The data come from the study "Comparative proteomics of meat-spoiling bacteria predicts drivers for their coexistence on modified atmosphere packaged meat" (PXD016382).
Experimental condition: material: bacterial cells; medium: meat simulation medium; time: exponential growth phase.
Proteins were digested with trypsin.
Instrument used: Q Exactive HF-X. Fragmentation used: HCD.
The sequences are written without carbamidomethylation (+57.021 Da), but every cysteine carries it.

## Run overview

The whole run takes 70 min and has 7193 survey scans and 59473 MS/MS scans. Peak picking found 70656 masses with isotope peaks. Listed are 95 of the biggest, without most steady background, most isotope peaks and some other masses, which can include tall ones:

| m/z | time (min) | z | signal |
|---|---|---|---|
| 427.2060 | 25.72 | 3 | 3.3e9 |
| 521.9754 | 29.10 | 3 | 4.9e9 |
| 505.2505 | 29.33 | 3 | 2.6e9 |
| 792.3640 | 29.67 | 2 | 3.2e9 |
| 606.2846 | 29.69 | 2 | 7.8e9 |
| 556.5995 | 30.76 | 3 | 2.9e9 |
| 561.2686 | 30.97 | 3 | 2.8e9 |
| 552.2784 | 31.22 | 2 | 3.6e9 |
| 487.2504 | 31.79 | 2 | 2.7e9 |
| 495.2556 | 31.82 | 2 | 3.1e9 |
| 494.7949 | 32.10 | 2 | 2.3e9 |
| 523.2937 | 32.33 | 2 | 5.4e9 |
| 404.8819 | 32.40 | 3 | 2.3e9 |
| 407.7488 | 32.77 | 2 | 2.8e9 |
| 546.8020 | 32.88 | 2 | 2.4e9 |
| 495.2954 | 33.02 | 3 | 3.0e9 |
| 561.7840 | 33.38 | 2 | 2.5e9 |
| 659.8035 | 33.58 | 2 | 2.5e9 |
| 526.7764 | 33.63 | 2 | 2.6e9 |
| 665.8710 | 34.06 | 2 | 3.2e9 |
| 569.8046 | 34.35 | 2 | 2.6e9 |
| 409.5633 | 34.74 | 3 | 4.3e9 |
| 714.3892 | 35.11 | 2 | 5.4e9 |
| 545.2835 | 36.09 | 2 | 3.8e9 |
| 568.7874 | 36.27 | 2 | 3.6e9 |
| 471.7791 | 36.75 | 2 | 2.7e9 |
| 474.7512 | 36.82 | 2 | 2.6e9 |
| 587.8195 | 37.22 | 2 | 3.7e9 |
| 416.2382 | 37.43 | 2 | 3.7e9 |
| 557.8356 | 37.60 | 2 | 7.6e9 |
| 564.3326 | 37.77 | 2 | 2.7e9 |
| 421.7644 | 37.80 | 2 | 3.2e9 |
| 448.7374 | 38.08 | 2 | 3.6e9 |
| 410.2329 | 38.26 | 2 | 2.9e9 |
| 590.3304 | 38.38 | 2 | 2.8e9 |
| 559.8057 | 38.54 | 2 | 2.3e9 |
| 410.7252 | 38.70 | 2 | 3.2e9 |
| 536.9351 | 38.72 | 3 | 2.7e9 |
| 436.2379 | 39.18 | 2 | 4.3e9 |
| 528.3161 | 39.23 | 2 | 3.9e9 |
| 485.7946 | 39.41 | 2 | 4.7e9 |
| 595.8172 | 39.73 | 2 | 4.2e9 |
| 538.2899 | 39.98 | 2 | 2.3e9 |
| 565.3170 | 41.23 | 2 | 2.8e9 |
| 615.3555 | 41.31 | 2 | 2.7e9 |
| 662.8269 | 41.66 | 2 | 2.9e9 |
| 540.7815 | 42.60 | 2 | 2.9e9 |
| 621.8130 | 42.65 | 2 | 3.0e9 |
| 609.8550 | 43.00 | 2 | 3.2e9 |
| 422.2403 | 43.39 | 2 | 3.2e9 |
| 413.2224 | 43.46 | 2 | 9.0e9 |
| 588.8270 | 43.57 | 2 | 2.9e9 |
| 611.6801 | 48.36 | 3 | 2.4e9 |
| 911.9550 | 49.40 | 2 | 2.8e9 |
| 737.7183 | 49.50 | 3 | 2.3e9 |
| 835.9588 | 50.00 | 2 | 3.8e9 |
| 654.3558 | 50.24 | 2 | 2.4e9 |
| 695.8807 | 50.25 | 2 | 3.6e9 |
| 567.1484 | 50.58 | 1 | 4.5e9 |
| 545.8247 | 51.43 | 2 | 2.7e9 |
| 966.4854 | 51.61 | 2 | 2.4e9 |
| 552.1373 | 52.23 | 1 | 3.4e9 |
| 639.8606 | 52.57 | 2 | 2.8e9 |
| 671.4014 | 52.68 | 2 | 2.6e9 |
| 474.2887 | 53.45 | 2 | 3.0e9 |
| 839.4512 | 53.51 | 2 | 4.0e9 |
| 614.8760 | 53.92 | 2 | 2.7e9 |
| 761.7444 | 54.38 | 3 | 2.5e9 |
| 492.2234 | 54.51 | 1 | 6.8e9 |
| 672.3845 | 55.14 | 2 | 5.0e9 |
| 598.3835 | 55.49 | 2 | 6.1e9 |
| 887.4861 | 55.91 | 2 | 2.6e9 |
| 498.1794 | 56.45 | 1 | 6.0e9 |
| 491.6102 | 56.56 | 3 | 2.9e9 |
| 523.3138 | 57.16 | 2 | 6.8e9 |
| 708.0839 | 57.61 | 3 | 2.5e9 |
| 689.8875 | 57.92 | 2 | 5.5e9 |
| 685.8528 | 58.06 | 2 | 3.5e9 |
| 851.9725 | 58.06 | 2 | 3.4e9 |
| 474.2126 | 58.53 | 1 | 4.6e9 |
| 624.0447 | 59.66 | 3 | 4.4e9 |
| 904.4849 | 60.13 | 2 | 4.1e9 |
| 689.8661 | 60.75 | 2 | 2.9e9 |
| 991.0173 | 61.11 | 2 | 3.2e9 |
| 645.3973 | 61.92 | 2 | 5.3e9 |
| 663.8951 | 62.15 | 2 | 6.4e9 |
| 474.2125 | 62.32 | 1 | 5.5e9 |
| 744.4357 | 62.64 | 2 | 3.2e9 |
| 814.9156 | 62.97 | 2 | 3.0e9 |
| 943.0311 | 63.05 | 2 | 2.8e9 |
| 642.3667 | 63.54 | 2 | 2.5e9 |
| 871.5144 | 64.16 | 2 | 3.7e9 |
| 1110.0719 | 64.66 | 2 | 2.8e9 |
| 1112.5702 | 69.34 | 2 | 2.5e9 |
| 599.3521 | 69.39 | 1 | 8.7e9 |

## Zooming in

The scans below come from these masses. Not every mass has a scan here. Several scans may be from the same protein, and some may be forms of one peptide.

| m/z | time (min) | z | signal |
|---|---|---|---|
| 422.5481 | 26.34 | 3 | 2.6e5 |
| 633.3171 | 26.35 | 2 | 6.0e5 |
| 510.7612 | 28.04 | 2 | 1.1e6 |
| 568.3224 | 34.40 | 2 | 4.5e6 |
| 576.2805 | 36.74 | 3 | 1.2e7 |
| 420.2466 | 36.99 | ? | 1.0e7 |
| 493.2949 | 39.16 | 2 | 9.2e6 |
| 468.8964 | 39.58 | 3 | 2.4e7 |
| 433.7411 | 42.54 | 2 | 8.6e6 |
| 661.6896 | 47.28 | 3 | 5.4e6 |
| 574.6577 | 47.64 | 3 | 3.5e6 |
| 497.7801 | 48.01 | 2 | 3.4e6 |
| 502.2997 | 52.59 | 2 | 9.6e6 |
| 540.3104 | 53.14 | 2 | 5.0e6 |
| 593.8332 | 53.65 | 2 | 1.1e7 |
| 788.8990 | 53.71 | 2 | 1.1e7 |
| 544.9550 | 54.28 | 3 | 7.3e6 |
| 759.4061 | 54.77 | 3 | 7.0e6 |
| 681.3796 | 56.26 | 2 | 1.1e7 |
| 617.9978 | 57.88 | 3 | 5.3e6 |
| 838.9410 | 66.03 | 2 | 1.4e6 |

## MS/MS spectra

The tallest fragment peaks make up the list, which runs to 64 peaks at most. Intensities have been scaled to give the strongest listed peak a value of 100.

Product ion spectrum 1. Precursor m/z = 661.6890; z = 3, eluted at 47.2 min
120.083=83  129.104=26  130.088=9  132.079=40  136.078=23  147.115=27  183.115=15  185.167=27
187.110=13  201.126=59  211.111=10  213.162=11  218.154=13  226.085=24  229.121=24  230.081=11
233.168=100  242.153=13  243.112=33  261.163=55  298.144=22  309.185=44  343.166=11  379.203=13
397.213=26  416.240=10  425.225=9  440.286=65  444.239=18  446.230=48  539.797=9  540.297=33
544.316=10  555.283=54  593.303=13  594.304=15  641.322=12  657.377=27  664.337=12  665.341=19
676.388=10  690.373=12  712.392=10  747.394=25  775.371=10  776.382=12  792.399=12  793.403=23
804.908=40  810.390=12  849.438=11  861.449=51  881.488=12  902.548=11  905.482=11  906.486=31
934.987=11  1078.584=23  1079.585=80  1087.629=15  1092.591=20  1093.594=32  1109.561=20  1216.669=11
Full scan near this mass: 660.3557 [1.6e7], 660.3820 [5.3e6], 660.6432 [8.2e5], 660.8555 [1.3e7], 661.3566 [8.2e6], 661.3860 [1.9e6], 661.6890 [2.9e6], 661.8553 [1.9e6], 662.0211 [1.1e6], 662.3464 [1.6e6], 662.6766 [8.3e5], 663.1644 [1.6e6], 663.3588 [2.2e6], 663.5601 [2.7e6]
Fragment matches: 147.115 y1 +K | 902.548 y8 | 1087.629 y10 +GQ | 544.316 y10++ | 1216.669 y11 +E | 690.373 y12++ +Y | 747.394 y13++ +N | 804.908 y14++ +D | 861.449 y15++ +I | 934.987 y16++ +F | 261.163 b2 +LF | 129.104 y1-H2O | 130.088 y1-NH3 | 233.168 a2 | 343.166 int. IDN | 120.083 immonium F | 136.078 immonium Y
Best match: LFIDNYEGQSGKLEQLK picked at isotope +1
Assignment confidence: very high, 99%

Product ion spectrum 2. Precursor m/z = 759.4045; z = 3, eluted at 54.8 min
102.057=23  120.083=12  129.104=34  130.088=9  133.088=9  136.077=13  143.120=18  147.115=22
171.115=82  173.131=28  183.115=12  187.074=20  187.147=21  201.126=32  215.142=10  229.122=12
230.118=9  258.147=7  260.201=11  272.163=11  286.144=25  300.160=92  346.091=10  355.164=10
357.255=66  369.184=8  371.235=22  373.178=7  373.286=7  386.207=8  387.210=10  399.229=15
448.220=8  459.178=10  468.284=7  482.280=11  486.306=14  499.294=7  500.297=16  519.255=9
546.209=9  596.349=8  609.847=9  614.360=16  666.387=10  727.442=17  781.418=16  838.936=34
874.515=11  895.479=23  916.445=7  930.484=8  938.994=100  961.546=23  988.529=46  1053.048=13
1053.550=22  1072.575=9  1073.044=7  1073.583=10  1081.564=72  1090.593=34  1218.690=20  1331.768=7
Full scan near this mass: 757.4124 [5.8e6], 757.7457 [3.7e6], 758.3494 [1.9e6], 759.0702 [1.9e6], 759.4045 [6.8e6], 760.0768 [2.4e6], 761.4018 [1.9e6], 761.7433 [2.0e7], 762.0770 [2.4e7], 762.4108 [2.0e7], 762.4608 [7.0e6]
Fragment matches: 147.115 y1 +K | 260.201 y2 +L | 357.255 y3 +P | 614.360 y5 +QE | 727.442 y6 +I | 874.515 y7 +F | 961.546 y8 +S | 1090.593 y9 +E | 1218.690 y10 +K | 609.847 y10++ | 1331.768 y11 +L | 666.387 y11++ | 781.418 y13++ +DD | 838.936 y14++ +D | 895.479 y15++ +I | 938.994 y16++ +S | 988.529 y17++ +V | 1053.048 y18++ +E | 1081.564 y19++ +G | 171.115 b2 +IG | 300.160 b3 +E | 399.229 b4 +V | 129.104 y1-H2O | 130.088 y1-NH3 | 468.284 y4-H2O | 596.349 y5-H2O | 1072.575 y9-H2O | 930.484 y16-NH3++ | 1073.044 y19-NH3++ | 143.120 a2 | 272.163 a3 | 371.235 a4 | 173.131 int. SI-CO | 183.115 int. SI-H2O | 187.074 int. GE | 201.126 int. SI | 229.122 int. EV | 258.147 int. KE | 286.144 int. GEV | 346.091 int. DDD | 355.164 int. QEP | 373.178 int. GEVS | 459.178 int. IDDD | 102.057 immonium E | 120.083 immonium F | 1053.550 y18++ 13C | 1073.583 y9-H2O 13C
Best match: IGEVSIDDDLKESFIQEPLK picked at isotope +1
Assignment confidence: very high, 99%

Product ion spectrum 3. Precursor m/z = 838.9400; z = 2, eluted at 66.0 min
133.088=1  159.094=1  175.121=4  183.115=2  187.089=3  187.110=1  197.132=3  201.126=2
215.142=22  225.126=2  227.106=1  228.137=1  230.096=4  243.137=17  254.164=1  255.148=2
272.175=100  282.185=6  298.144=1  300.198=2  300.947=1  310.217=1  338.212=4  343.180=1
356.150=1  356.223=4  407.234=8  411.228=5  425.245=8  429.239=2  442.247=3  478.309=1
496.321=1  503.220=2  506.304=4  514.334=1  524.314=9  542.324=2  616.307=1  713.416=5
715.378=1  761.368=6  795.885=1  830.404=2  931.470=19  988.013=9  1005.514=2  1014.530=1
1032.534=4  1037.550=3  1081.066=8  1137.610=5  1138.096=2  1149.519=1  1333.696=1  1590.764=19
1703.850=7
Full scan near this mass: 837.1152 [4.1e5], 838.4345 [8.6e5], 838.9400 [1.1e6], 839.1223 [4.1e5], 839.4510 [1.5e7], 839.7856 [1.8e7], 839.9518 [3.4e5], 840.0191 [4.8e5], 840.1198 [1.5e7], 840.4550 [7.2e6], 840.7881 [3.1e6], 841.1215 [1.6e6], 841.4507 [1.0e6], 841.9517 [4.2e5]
Fragment matches: none
Best match: no reliable match

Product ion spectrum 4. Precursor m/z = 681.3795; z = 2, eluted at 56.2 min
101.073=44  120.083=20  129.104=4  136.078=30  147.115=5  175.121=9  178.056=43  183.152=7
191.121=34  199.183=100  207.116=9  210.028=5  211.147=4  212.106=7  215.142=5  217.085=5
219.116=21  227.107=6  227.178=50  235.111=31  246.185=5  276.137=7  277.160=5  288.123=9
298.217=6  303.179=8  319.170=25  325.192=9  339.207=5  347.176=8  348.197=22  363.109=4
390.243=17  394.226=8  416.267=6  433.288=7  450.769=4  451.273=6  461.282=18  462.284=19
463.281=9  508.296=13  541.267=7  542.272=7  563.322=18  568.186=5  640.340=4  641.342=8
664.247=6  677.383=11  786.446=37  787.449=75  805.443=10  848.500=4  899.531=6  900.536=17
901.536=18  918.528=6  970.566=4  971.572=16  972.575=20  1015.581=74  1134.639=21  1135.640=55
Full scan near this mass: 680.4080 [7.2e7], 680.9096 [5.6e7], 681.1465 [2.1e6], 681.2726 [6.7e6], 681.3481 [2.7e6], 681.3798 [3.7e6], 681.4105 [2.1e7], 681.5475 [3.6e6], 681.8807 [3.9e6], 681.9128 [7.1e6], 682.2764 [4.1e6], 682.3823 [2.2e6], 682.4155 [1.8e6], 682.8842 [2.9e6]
Fragment matches: 175.121 y1 +R | 303.179 y2 +Q | 416.267 y3 +L | 677.383 y5 +NF | 805.443 y6 +Q | 918.528 y7 +L | 1015.581 y8 +P | 508.296 y8++ | 219.116 b2 +AF | 347.176 b3 +Q | 191.121 a2 | 339.207 int. QPL | 101.073 immonium Q | 120.083 immonium F
Best match: AFQPLQNFLQR
Assignment confidence: very high, 99%
Probable co-eluting peptide: LIYALPNLSEVK/2 at m/z 680.41, with 147.115 y1 | 227.178 b2 | 246.185 y2 | 390.243 b3 | 461.282 b4 | 786.446 y7 | 899.531 y8 | 970.566 y9

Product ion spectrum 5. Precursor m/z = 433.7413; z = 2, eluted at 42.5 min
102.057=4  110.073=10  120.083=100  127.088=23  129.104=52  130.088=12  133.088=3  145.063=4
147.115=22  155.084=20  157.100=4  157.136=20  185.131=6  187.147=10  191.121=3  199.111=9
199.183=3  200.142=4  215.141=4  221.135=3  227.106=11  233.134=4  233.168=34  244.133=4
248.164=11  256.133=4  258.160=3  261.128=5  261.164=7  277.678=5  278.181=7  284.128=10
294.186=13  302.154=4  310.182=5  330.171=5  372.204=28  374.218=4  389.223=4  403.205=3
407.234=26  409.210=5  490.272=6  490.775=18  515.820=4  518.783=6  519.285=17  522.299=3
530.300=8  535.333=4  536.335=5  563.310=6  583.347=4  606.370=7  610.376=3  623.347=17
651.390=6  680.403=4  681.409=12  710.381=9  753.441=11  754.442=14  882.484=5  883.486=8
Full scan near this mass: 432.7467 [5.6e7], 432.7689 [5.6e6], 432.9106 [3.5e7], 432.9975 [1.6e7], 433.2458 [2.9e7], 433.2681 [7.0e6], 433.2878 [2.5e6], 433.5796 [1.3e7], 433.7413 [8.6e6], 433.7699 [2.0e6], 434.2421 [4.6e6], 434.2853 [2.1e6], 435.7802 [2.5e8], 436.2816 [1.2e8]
Fragment matches: 147.115 y1 +K | 294.186 y2 +F | 409.210 y3 +D | 522.299 y4 +L | 623.347 y5 +T | 145.063 b2 +SG | 244.133 b3 +V | 129.104 y1-H2O | 130.088 y1-NH3 | 330.171 int. TLD | 120.083 immonium F
Best match: SGVTLDFK
Assignment confidence: very high, 99%
Probable co-eluting peptide: LFGPEFAKPYK/3 at m/z 432.91, with 261.164 b2 | 310.182 y2 | 407.234 y3 | 535.333 y4 | 606.370 y5 | 753.441 y6 | 882.484 y7

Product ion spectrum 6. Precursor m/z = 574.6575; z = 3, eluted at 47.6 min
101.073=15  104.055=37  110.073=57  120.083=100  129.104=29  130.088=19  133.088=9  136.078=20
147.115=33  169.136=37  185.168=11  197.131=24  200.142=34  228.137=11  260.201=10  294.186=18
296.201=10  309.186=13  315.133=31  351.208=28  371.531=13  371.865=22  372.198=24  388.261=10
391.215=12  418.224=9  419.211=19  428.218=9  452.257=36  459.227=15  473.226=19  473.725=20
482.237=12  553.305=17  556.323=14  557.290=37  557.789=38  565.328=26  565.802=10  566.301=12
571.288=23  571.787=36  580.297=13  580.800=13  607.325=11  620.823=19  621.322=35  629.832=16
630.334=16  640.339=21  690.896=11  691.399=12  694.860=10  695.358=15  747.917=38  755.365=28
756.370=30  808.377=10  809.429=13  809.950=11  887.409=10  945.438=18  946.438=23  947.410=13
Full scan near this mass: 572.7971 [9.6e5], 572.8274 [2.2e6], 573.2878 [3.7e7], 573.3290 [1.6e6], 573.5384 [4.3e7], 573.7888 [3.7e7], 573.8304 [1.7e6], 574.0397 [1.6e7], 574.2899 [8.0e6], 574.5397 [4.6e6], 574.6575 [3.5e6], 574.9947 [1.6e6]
Fragment matches: 147.115 y1 +K | 294.186 y2 +F | 351.208 y3 +G | 452.257 y4 +T | 690.896 y12++ | 747.917 y13++ +N | 228.137 b2 +NL | 129.104 y1-H2O | 130.088 y1-NH3 | 200.142 a2 | 101.073 immonium Q | 120.083 immonium F | 136.078 immonium Y | 691.399 y12++ 13C
Best match: NLNASLRPYQITGFK
Assignment confidence: very high, 99%

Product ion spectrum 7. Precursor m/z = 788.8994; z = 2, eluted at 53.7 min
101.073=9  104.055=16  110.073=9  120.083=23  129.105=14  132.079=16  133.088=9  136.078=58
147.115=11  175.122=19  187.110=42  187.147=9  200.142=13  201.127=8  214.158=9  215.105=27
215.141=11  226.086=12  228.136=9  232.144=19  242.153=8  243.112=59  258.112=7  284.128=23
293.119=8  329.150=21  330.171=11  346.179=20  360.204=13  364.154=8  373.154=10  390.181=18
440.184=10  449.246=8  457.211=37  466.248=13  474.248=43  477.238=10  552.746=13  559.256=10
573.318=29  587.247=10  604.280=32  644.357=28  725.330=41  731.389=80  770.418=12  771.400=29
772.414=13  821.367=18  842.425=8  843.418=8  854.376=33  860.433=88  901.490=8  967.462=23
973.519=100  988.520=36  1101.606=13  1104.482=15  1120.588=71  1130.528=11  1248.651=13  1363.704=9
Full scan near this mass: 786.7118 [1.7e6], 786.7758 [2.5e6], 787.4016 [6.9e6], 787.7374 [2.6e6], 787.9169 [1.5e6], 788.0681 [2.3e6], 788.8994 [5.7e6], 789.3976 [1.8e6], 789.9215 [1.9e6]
Fragment matches: 175.122 y1 +R | 232.144 y2 +G | 360.204 y3 +Q | 474.248 y4 +N | 573.318 y5 +V | 644.357 y6 +A | 731.389 y7 +S | 860.433 y8 +E | 973.519 y9 +L | 1120.588 y10 +F | 1248.651 y11 +Q | 215.105 b2 +DV | 329.150 b3 +N | 457.211 b4 +Q | 604.280 b5 +F | 842.425 y8-H2O | 440.184 b4-NH3 | 187.110 a2 | 243.112 int. NQ | 330.171 int. LES | 390.181 int. NQF | 477.238 int. FLES | 101.073 immonium Q | 120.083 immonium F
Best match: DVNQFLESAVNQGR
Assignment confidence: very high, 99%

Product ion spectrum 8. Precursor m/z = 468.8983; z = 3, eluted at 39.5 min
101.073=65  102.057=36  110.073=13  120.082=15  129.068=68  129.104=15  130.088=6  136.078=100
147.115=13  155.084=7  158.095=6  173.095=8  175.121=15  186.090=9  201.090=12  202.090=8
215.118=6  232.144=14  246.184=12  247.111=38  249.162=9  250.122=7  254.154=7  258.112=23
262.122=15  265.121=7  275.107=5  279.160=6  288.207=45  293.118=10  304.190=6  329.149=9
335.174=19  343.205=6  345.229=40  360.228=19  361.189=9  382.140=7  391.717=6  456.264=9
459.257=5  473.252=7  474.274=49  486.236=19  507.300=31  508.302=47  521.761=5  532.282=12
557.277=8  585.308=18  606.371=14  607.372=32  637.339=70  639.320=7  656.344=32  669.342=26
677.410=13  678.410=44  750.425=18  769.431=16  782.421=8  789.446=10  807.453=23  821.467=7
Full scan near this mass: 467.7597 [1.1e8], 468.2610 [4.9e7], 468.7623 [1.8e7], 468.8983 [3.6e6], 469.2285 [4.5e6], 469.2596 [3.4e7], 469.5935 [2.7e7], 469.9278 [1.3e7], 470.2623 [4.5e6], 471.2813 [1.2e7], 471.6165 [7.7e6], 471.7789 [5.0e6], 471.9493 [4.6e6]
Fragment matches: none
Best match: none found

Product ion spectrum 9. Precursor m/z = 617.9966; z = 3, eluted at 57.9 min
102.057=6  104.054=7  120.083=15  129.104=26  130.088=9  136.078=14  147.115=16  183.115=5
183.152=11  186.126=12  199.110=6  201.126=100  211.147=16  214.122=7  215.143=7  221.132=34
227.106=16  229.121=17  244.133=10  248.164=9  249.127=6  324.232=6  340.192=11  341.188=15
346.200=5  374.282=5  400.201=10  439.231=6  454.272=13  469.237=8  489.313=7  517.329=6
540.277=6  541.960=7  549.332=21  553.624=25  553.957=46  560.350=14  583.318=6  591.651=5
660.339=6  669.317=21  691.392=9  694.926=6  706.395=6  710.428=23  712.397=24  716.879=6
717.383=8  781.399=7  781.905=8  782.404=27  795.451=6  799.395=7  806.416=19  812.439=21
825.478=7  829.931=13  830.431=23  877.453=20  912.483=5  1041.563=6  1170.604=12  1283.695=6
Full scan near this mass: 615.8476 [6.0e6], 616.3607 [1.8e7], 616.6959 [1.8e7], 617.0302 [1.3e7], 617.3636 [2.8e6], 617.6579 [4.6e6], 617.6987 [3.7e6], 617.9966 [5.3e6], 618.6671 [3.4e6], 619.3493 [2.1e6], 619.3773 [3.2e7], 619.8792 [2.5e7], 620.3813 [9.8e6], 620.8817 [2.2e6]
Fragment matches: 147.115 y1 +K | 248.164 y2 +T | 549.332 y5 +STL | 712.397 y6 +Y | 825.478 y7 +L | 1041.563 y9 +TD | 1170.604 y10 +E | 1283.695 y11 +I | 706.395 y12++ +K | 812.439 y14++ +PD | 541.960 y14+++ | 229.121 b2 +DL | 912.483 b8 | 129.104 y1-H2O | 130.088 y1-NH3 | 201.126 a2 | 341.188 int. PDK | 454.272 int. LPDK | 583.318 int. PDKIE | 102.057 immonium E | 136.078 immonium Y
Best match: DLPDKIETDLYSTLTK
Assignment confidence: high, 90%

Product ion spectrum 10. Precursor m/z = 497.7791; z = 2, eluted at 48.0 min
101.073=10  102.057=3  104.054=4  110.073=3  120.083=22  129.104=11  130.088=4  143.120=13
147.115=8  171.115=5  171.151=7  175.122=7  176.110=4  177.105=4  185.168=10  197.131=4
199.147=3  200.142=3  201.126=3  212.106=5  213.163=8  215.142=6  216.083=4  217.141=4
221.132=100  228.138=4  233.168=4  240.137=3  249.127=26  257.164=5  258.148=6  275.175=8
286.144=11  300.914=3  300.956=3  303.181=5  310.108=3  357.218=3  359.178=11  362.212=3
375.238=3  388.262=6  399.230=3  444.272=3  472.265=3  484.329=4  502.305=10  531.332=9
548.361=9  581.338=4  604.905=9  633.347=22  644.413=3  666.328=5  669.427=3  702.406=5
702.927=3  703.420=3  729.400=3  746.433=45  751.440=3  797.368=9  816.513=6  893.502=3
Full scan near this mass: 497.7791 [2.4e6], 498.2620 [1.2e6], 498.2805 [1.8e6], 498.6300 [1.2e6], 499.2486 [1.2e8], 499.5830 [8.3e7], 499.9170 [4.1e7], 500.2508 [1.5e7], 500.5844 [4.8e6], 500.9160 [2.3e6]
Fragment matches: 147.115 y1 +K | 275.175 y2 +Q | 388.262 y3 +L | 502.305 y4 +N | 633.347 y5 +M | 746.433 y6 +L | 893.502 y7 +F | 249.127 b2 +TF | 362.212 b3 +L | 129.104 y1-H2O | 130.088 y1-NH3 | 257.164 y2-H2O | 258.148 y2-NH3 | 729.400 y6-NH3 | 221.132 a2 | 200.142 int. NL-CO | 228.138 int. NL | 359.178 int. LMN | 472.265 int. LMNL | 101.073 immonium Q | 104.054 immonium M | 120.083 immonium F
Best match: TFLMNLQK
Assignment confidence: very high, 99%

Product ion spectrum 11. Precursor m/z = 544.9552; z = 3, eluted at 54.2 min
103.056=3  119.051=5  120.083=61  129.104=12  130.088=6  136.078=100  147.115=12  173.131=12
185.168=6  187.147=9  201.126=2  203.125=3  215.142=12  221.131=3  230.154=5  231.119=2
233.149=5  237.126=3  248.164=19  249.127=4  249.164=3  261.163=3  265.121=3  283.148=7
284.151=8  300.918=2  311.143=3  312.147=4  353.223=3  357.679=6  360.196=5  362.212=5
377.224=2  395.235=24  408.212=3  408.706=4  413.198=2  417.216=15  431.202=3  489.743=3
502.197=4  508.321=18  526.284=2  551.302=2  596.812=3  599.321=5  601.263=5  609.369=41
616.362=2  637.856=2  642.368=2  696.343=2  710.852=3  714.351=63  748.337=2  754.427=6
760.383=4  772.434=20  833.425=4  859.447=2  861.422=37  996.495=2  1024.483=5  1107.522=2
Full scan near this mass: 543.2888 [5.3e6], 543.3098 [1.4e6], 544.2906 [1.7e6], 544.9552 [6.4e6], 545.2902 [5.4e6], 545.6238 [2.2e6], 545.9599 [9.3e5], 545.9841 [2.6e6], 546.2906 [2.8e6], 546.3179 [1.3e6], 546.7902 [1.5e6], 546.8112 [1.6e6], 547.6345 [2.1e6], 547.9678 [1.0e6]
Fragment matches: 147.115 y1 +K | 248.164 y2 +T | 395.235 y3 +F | 508.321 y4 +L | 609.369 y5 +T | 772.434 y6 +Y | 710.852 y11++ | 760.383 y12++ +V | 599.321 b5 | 714.351 b6 +D | 357.679 b6++ | 861.422 b7 +F | 1024.483 b8 +Y | 129.104 y1-H2O | 130.088 y1-NH3 | 230.154 y2-H2O | 377.224 y3-H2O | 754.427 y6-H2O | 696.343 b6-H2O | 1107.522 b9-H2O | 185.168 a2 | 833.425 a7 | 996.495 a8 | 187.147 int. TL-CO | 215.142 int. TL | 221.131 int. FT-CO | 237.126 int. YT-CO | 249.127 int. FT | 261.163 int. LF | 265.121 int. YT | 283.148 int. FY-CO | 311.143 int. FY | 362.212 int. TLF | 502.197 int. RDDD | 120.083 immonium F | 136.078 immonium Y
Best match: LVRDDDFYTLFTK
Assignment confidence: very high, 99%

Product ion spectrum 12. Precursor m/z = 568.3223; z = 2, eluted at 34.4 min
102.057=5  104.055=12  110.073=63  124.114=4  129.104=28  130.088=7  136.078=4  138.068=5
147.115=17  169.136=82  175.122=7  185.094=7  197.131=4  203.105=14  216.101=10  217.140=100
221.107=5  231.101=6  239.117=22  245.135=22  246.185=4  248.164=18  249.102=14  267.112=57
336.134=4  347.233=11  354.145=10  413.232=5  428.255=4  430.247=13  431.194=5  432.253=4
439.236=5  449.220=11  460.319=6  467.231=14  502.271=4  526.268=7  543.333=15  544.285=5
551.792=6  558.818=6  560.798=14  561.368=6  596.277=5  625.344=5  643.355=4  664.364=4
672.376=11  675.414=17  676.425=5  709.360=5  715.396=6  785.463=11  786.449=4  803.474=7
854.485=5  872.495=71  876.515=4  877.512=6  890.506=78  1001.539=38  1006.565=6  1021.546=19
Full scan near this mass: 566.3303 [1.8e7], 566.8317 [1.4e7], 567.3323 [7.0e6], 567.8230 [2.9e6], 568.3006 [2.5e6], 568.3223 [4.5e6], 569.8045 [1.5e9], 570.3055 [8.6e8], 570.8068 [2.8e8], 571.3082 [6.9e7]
Fragment matches: 147.115 y1 +K | 248.164 y2 +T | 347.233 y3 +V | 460.319 y4 +L | 561.368 y5 +T | 675.414 y6 +N | 803.474 y7 +Q | 890.506 y8 +S | 1021.546 y9 +M | 245.135 b2 +IM | 129.104 y1-H2O | 130.088 y1-NH3 | 785.463 y7-H2O | 786.449 y7-NH3 | 872.495 y8-H2O | 502.271 y9-H2O++ | 217.140 a2 | 558.818 prec-H2O++ | 216.101 int. SQ | 428.255 int. NTLV | 431.194 int. SQNT | 104.055 immonium M
Best match: IMSQNTLVTK picked at isotope +1
Assignment confidence: very high, 99%

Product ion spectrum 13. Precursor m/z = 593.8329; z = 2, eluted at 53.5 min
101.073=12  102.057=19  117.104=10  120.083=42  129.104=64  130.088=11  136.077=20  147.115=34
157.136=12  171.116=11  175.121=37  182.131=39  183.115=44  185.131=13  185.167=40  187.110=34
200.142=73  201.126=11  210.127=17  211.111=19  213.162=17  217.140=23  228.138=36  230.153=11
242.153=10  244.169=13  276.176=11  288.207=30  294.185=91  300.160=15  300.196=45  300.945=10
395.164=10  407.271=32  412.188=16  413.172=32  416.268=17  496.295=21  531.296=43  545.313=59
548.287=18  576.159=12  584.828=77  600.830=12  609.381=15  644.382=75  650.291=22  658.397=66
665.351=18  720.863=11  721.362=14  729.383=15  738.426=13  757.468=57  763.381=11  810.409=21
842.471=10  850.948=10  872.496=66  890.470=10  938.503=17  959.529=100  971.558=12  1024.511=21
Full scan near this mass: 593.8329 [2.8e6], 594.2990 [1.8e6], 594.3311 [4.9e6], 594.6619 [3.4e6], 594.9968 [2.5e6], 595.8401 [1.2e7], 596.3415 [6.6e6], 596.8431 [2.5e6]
Fragment matches: 175.121 y1 +R | 288.207 y2 +L | 531.296 y4 +NE | 644.382 y5 +L | 757.468 y6 +I | 872.496 y7 +D | 959.529 y8 +S | 228.138 b2 +QV | 210.127 b2-H2O | 211.111 b2-NH3 | 412.188 b4-H2O | 413.172 b4-NH3 | 101.073 a1 | 200.142 a2 | 584.828 prec-H2O++ | 102.057 immonium E
Best match: QVSDILNELR
Assignment confidence: very high, 99%

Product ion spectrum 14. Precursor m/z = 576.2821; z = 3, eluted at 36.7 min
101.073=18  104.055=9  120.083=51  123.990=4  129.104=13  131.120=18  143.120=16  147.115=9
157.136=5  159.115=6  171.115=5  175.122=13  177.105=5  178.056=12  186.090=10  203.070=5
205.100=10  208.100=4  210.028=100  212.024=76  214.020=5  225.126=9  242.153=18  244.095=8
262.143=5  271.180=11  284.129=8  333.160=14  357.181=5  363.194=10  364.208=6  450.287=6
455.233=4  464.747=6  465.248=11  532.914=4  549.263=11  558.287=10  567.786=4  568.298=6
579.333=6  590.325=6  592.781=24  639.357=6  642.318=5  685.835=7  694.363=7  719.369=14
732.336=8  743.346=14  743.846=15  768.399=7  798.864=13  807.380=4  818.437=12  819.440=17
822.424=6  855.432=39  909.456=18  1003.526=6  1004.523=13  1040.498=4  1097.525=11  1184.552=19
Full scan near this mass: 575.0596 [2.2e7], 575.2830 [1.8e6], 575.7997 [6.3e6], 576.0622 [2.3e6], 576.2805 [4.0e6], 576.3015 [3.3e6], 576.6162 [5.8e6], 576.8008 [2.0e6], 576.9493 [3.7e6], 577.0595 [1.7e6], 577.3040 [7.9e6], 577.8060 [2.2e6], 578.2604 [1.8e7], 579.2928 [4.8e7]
Fragment matches: 175.122 y1 +R | 450.287 y3 +FK | 579.333 y4 +E | 694.363 y5 +D | 822.424 y6 +Q | 909.456 y7 +S | 455.233 y7++ | 1040.498 y8 +M | 1097.525 y9 +G | 549.263 y9++ | 1184.552 y10 +S | 592.781 y10++ | 642.318 y11++ +V | 685.835 y12++ +S | 743.346 y13++ +D | 807.380 y14++ +Q | 242.153 b2 +IQ | 357.181 b3 +D | 798.864 y14-NH3++ | 225.126 b2-NH3 | 101.073 immonium Q | 104.055 immonium M | 120.083 immonium F | 743.846 y13++ 13C
Best match: IQDSVSGMSQDEFKR
Assignment confidence: very high, 99%
Probable co-eluting peptide: FGQVENITDK/2 at m/z 575.80, with 147.115 y1 | 205.100 b2 | 262.143 y2 | 333.160 b3 | 363.194 y3 | 590.325 y5 | 719.369 y6 | 818.437 y7 | 1003.526 y9

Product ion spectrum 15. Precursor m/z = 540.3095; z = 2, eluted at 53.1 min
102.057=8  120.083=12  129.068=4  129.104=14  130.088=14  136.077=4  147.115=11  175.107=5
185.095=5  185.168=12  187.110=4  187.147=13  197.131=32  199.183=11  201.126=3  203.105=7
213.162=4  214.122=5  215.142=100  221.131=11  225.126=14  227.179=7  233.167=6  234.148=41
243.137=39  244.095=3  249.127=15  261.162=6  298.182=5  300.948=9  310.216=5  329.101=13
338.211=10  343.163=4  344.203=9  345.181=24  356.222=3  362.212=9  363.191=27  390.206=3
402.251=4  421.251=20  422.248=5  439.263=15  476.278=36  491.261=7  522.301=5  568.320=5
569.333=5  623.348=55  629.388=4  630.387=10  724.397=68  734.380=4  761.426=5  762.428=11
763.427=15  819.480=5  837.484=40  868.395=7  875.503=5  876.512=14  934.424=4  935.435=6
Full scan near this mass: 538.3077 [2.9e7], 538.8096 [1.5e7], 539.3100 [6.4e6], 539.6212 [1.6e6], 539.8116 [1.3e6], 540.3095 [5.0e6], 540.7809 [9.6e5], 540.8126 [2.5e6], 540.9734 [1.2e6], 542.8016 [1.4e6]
Fragment matches: 147.115 y1 +K | 234.148 y2 +S | 363.191 y3 +E | 476.278 y4 +I | 623.348 y5 +F | 724.397 y6 +T | 837.484 y7 +L | 243.137 b2 +EL | 356.222 b3 +L | 129.104 y1-H2O | 130.088 y1-NH3 | 345.181 y3-H2O | 225.126 b2-H2O | 338.211 b3-H2O | 439.263 b4-H2O | 102.057 a1 | 215.142 a2 | 199.183 int. LL-CO | 221.131 int. TF-CO | 227.179 int. LL | 233.167 int. FI-CO | 249.127 int. TF | 261.162 int. FI | 344.203 int. LTF-H2O | 362.212 int. LTF | 390.206 int. FIE | 120.083 immonium F
Best match: ELLTFIESK
Assignment confidence: very high, 99%

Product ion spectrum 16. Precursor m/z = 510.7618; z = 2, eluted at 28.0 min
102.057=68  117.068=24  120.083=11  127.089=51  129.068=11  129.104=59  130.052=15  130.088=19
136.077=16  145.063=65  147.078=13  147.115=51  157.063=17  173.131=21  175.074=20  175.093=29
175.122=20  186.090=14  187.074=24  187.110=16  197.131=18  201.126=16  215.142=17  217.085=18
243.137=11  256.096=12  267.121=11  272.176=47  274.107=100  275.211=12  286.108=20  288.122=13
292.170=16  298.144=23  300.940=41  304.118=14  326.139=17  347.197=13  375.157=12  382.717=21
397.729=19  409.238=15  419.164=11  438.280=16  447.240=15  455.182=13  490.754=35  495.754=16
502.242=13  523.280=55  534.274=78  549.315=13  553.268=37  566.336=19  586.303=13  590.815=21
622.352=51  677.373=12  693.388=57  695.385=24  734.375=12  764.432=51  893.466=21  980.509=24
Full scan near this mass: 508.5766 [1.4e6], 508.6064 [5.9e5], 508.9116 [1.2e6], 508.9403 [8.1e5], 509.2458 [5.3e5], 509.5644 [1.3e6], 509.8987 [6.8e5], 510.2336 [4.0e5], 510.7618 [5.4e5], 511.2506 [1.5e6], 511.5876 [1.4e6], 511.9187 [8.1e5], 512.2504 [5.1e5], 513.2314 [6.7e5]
Fragment matches: 147.115 y1 +K | 275.211 y2 +K | 438.280 y3 +Y | 566.336 y4 +Q | 695.385 y5 +E | 397.729 y6++ +V | 326.139 b3 +(pyro)-QDV | 455.182 b4 +E | 129.104 y1-H2O | 130.088 y1-NH3 | 549.315 y4-NH3 | 677.373 y5-H2O | 298.144 a3 | 502.242 prec-NH3++ | 102.057 immonium E | 136.077 immonium Y
Best match: (pyro)-QDVEQYKK
Assignment confidence: high, 90%

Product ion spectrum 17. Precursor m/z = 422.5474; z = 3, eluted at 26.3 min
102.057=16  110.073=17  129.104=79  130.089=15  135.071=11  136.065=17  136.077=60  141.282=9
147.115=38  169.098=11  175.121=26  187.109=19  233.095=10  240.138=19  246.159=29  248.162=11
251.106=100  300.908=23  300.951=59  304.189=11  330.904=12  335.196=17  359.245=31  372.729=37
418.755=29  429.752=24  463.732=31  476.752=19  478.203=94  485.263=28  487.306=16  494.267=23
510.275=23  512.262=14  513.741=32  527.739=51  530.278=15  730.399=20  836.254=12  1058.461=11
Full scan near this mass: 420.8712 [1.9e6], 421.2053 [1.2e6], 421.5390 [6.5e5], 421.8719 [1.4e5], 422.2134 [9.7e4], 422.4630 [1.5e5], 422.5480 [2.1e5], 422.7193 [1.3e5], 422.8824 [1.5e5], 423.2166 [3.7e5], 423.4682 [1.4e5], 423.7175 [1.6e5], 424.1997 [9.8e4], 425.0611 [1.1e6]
Fragment matches: 175.121 y1 +R | 246.159 y2 +A | 359.245 y3 +I | 487.306 y4 +Q | 730.399 y6 +DQ | 429.752 y7++ +K | 494.267 y8++ +E | 485.263 y8-H2O++ | 251.106 a2 | 102.057 immonium E | 136.077 immonium Y
Best match: DYEKDQQIAR
Assignment confidence: very high, 99%

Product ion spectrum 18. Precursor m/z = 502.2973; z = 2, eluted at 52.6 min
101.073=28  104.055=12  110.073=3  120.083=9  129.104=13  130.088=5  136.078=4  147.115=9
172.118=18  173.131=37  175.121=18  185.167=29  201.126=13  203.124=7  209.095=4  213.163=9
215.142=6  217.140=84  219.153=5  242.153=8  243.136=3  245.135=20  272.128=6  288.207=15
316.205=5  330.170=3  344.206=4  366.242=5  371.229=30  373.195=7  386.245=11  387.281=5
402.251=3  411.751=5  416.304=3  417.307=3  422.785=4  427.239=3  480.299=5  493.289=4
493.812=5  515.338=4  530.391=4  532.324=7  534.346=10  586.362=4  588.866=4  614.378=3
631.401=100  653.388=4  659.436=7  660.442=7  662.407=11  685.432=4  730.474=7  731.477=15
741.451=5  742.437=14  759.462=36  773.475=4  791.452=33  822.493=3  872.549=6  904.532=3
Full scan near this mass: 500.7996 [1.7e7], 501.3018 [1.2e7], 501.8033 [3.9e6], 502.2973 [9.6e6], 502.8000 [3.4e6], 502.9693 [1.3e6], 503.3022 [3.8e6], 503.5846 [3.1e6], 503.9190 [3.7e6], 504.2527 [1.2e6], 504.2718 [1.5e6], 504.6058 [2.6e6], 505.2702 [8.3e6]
Fragment matches: 175.121 y1 +R | 288.207 y2 +L | 387.281 y3 +V | 534.346 y4 +F | 631.401 y5 +P | 316.205 y5++ | 759.462 y6 +Q | 872.549 y7 +I | 245.135 b2 +MI | 373.195 b3 +Q | 614.378 y5-NH3 | 742.437 y6-NH3 | 217.140 a2 | 493.289 prec-H2O++ | 185.167 int. VL-CO | 213.163 int. VL | 242.153 int. IQ | 101.073 immonium Q | 104.055 immonium M | 120.083 immonium F
Best match: MIQPFVLR
Assignment confidence: very high, 99%
Probable co-eluting peptide: SLEIGALHVSIPAAK/3 at m/z 502.63, with 147.115 y1 | 201.126 b2 | 330.170 b3 | 386.245 y4 | 586.362 y6 | 685.432 y7 | 822.493 y8

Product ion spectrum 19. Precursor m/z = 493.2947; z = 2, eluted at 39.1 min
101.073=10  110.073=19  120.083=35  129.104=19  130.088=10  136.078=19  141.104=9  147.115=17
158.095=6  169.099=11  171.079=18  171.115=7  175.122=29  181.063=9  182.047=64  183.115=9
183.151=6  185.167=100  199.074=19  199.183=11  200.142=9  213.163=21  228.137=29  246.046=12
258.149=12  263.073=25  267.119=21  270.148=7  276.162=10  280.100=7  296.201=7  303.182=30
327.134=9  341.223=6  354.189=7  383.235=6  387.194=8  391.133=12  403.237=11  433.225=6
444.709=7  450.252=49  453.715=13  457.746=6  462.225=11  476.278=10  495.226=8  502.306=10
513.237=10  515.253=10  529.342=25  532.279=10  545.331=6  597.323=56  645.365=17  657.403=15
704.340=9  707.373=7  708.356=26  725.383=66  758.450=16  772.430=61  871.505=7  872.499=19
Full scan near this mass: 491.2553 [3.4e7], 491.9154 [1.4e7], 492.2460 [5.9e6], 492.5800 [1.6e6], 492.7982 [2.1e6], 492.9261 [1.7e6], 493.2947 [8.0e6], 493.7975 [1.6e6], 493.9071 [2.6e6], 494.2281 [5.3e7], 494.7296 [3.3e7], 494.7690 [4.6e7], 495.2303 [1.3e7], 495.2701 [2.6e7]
Fragment matches: 147.115 y1 +K | 276.162 y2 +E | 532.279 y4 +QQ | 645.365 y5 +L | 758.450 y6 +L | 872.499 y7 +N | 228.137 b2 +IN | 341.223 b3 +L | 129.104 y1-H2O | 130.088 y1-NH3 | 258.149 y2-H2O | 387.194 y3-NH3 | 515.253 y4-NH3 | 200.142 a2 | 101.073 immonium Q
Best match: INLLQQEK
Assignment confidence: high, 90%
Probable co-eluting peptide: DM(ox)QFFGAR/2 at m/z 494.23, with 175.122 y1 | 263.073 b2 | 303.182 y3 | 391.133 b3 | 450.252 y4 | 597.323 y5 | 725.383 y6

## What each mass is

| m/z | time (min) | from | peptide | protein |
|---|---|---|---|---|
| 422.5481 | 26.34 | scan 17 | DYEKDQQIAR | Oxidoreductase (A0A7Z8CZ68) |
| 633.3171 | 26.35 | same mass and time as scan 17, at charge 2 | DYEKDQQIAR | Oxidoreductase (A0A7Z8CZ68) |
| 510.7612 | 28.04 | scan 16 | (pyro)-QDVEQYKK | Helicase SNF2 (A0A7Z8CYR9) |
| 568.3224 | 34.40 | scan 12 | IMSQNTLVTK picked at isotope +1 | Oxidoreductase (A0A7Z8CZ68) |
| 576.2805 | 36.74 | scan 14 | IQDSVSGMSQDEFKR | Helicase SNF2 (A0A7Z8CYR9) |
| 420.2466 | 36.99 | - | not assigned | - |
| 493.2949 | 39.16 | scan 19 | INLLQQEK | Helicase SNF2 (A0A7Z8CYR9) |
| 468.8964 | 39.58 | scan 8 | not assigned | - |
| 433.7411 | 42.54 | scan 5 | SGVTLDFK | Helicase SNF2 (A0A7Z8CYR9) |
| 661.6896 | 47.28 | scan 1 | LFIDNYEGQSGKLEQLK picked at isotope +1 | Helicase SNF2 (A0A7Z8CYR9) |
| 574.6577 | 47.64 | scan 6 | NLNASLRPYQITGFK | Helicase SNF2 (A0A7Z8CYR9) |
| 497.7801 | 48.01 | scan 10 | TFLMNLQK | Oxidoreductase (A0A7Z8CZ68) |
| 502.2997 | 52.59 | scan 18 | MIQPFVLR | Helicase SNF2 (A0A7Z8CYR9) |
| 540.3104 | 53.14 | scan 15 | ELLTFIESK | Oxidoreductase (A0A7Z8CZ68) |
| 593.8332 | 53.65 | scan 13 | QVSDILNELR | Helicase SNF2 (A0A7Z8CYR9) |
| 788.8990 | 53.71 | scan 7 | DVNQFLESAVNQGR | Helicase SNF2 (A0A7Z8CYR9) |
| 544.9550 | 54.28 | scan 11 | LVRDDDFYTLFTK | Helicase SNF2 (A0A7Z8CYR9) |
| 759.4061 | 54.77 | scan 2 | IGEVSIDDDLKESFIQEPLK picked at isotope +1 | Helicase SNF2 (A0A7Z8CYR9) |
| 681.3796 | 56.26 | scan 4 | AFQPLQNFLQR | Helicase SNF2 (A0A7Z8CYR9) |
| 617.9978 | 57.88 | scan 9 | DLPDKIETDLYSTLTK | Helicase SNF2 (A0A7Z8CYR9) |
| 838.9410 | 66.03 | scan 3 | not assigned | - |

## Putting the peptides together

- Scans 1, 2, 4, 5, 6, 7, 9, 11, 13, 14, 16, 18 and 19: 13 peptides of Helicase SNF2 (CKN69_09400, A0A7Z8CYR9). These scans cover residues 171-184, 189-196, 324-334, 361-380, 451-463, 548-557, 615-629, 729-736, 813-820, 829-844, 857-871, 892-908 and 1034-1041 of its 1077 residues.
- Scans 10, 12, 15 and 17: 4 peptides of Oxidoreductase (CKN69_08135, A0A7Z8CZ68). These scans cover residues 38-46, 108-115, 155-164 and 215-224 of its 235 residues.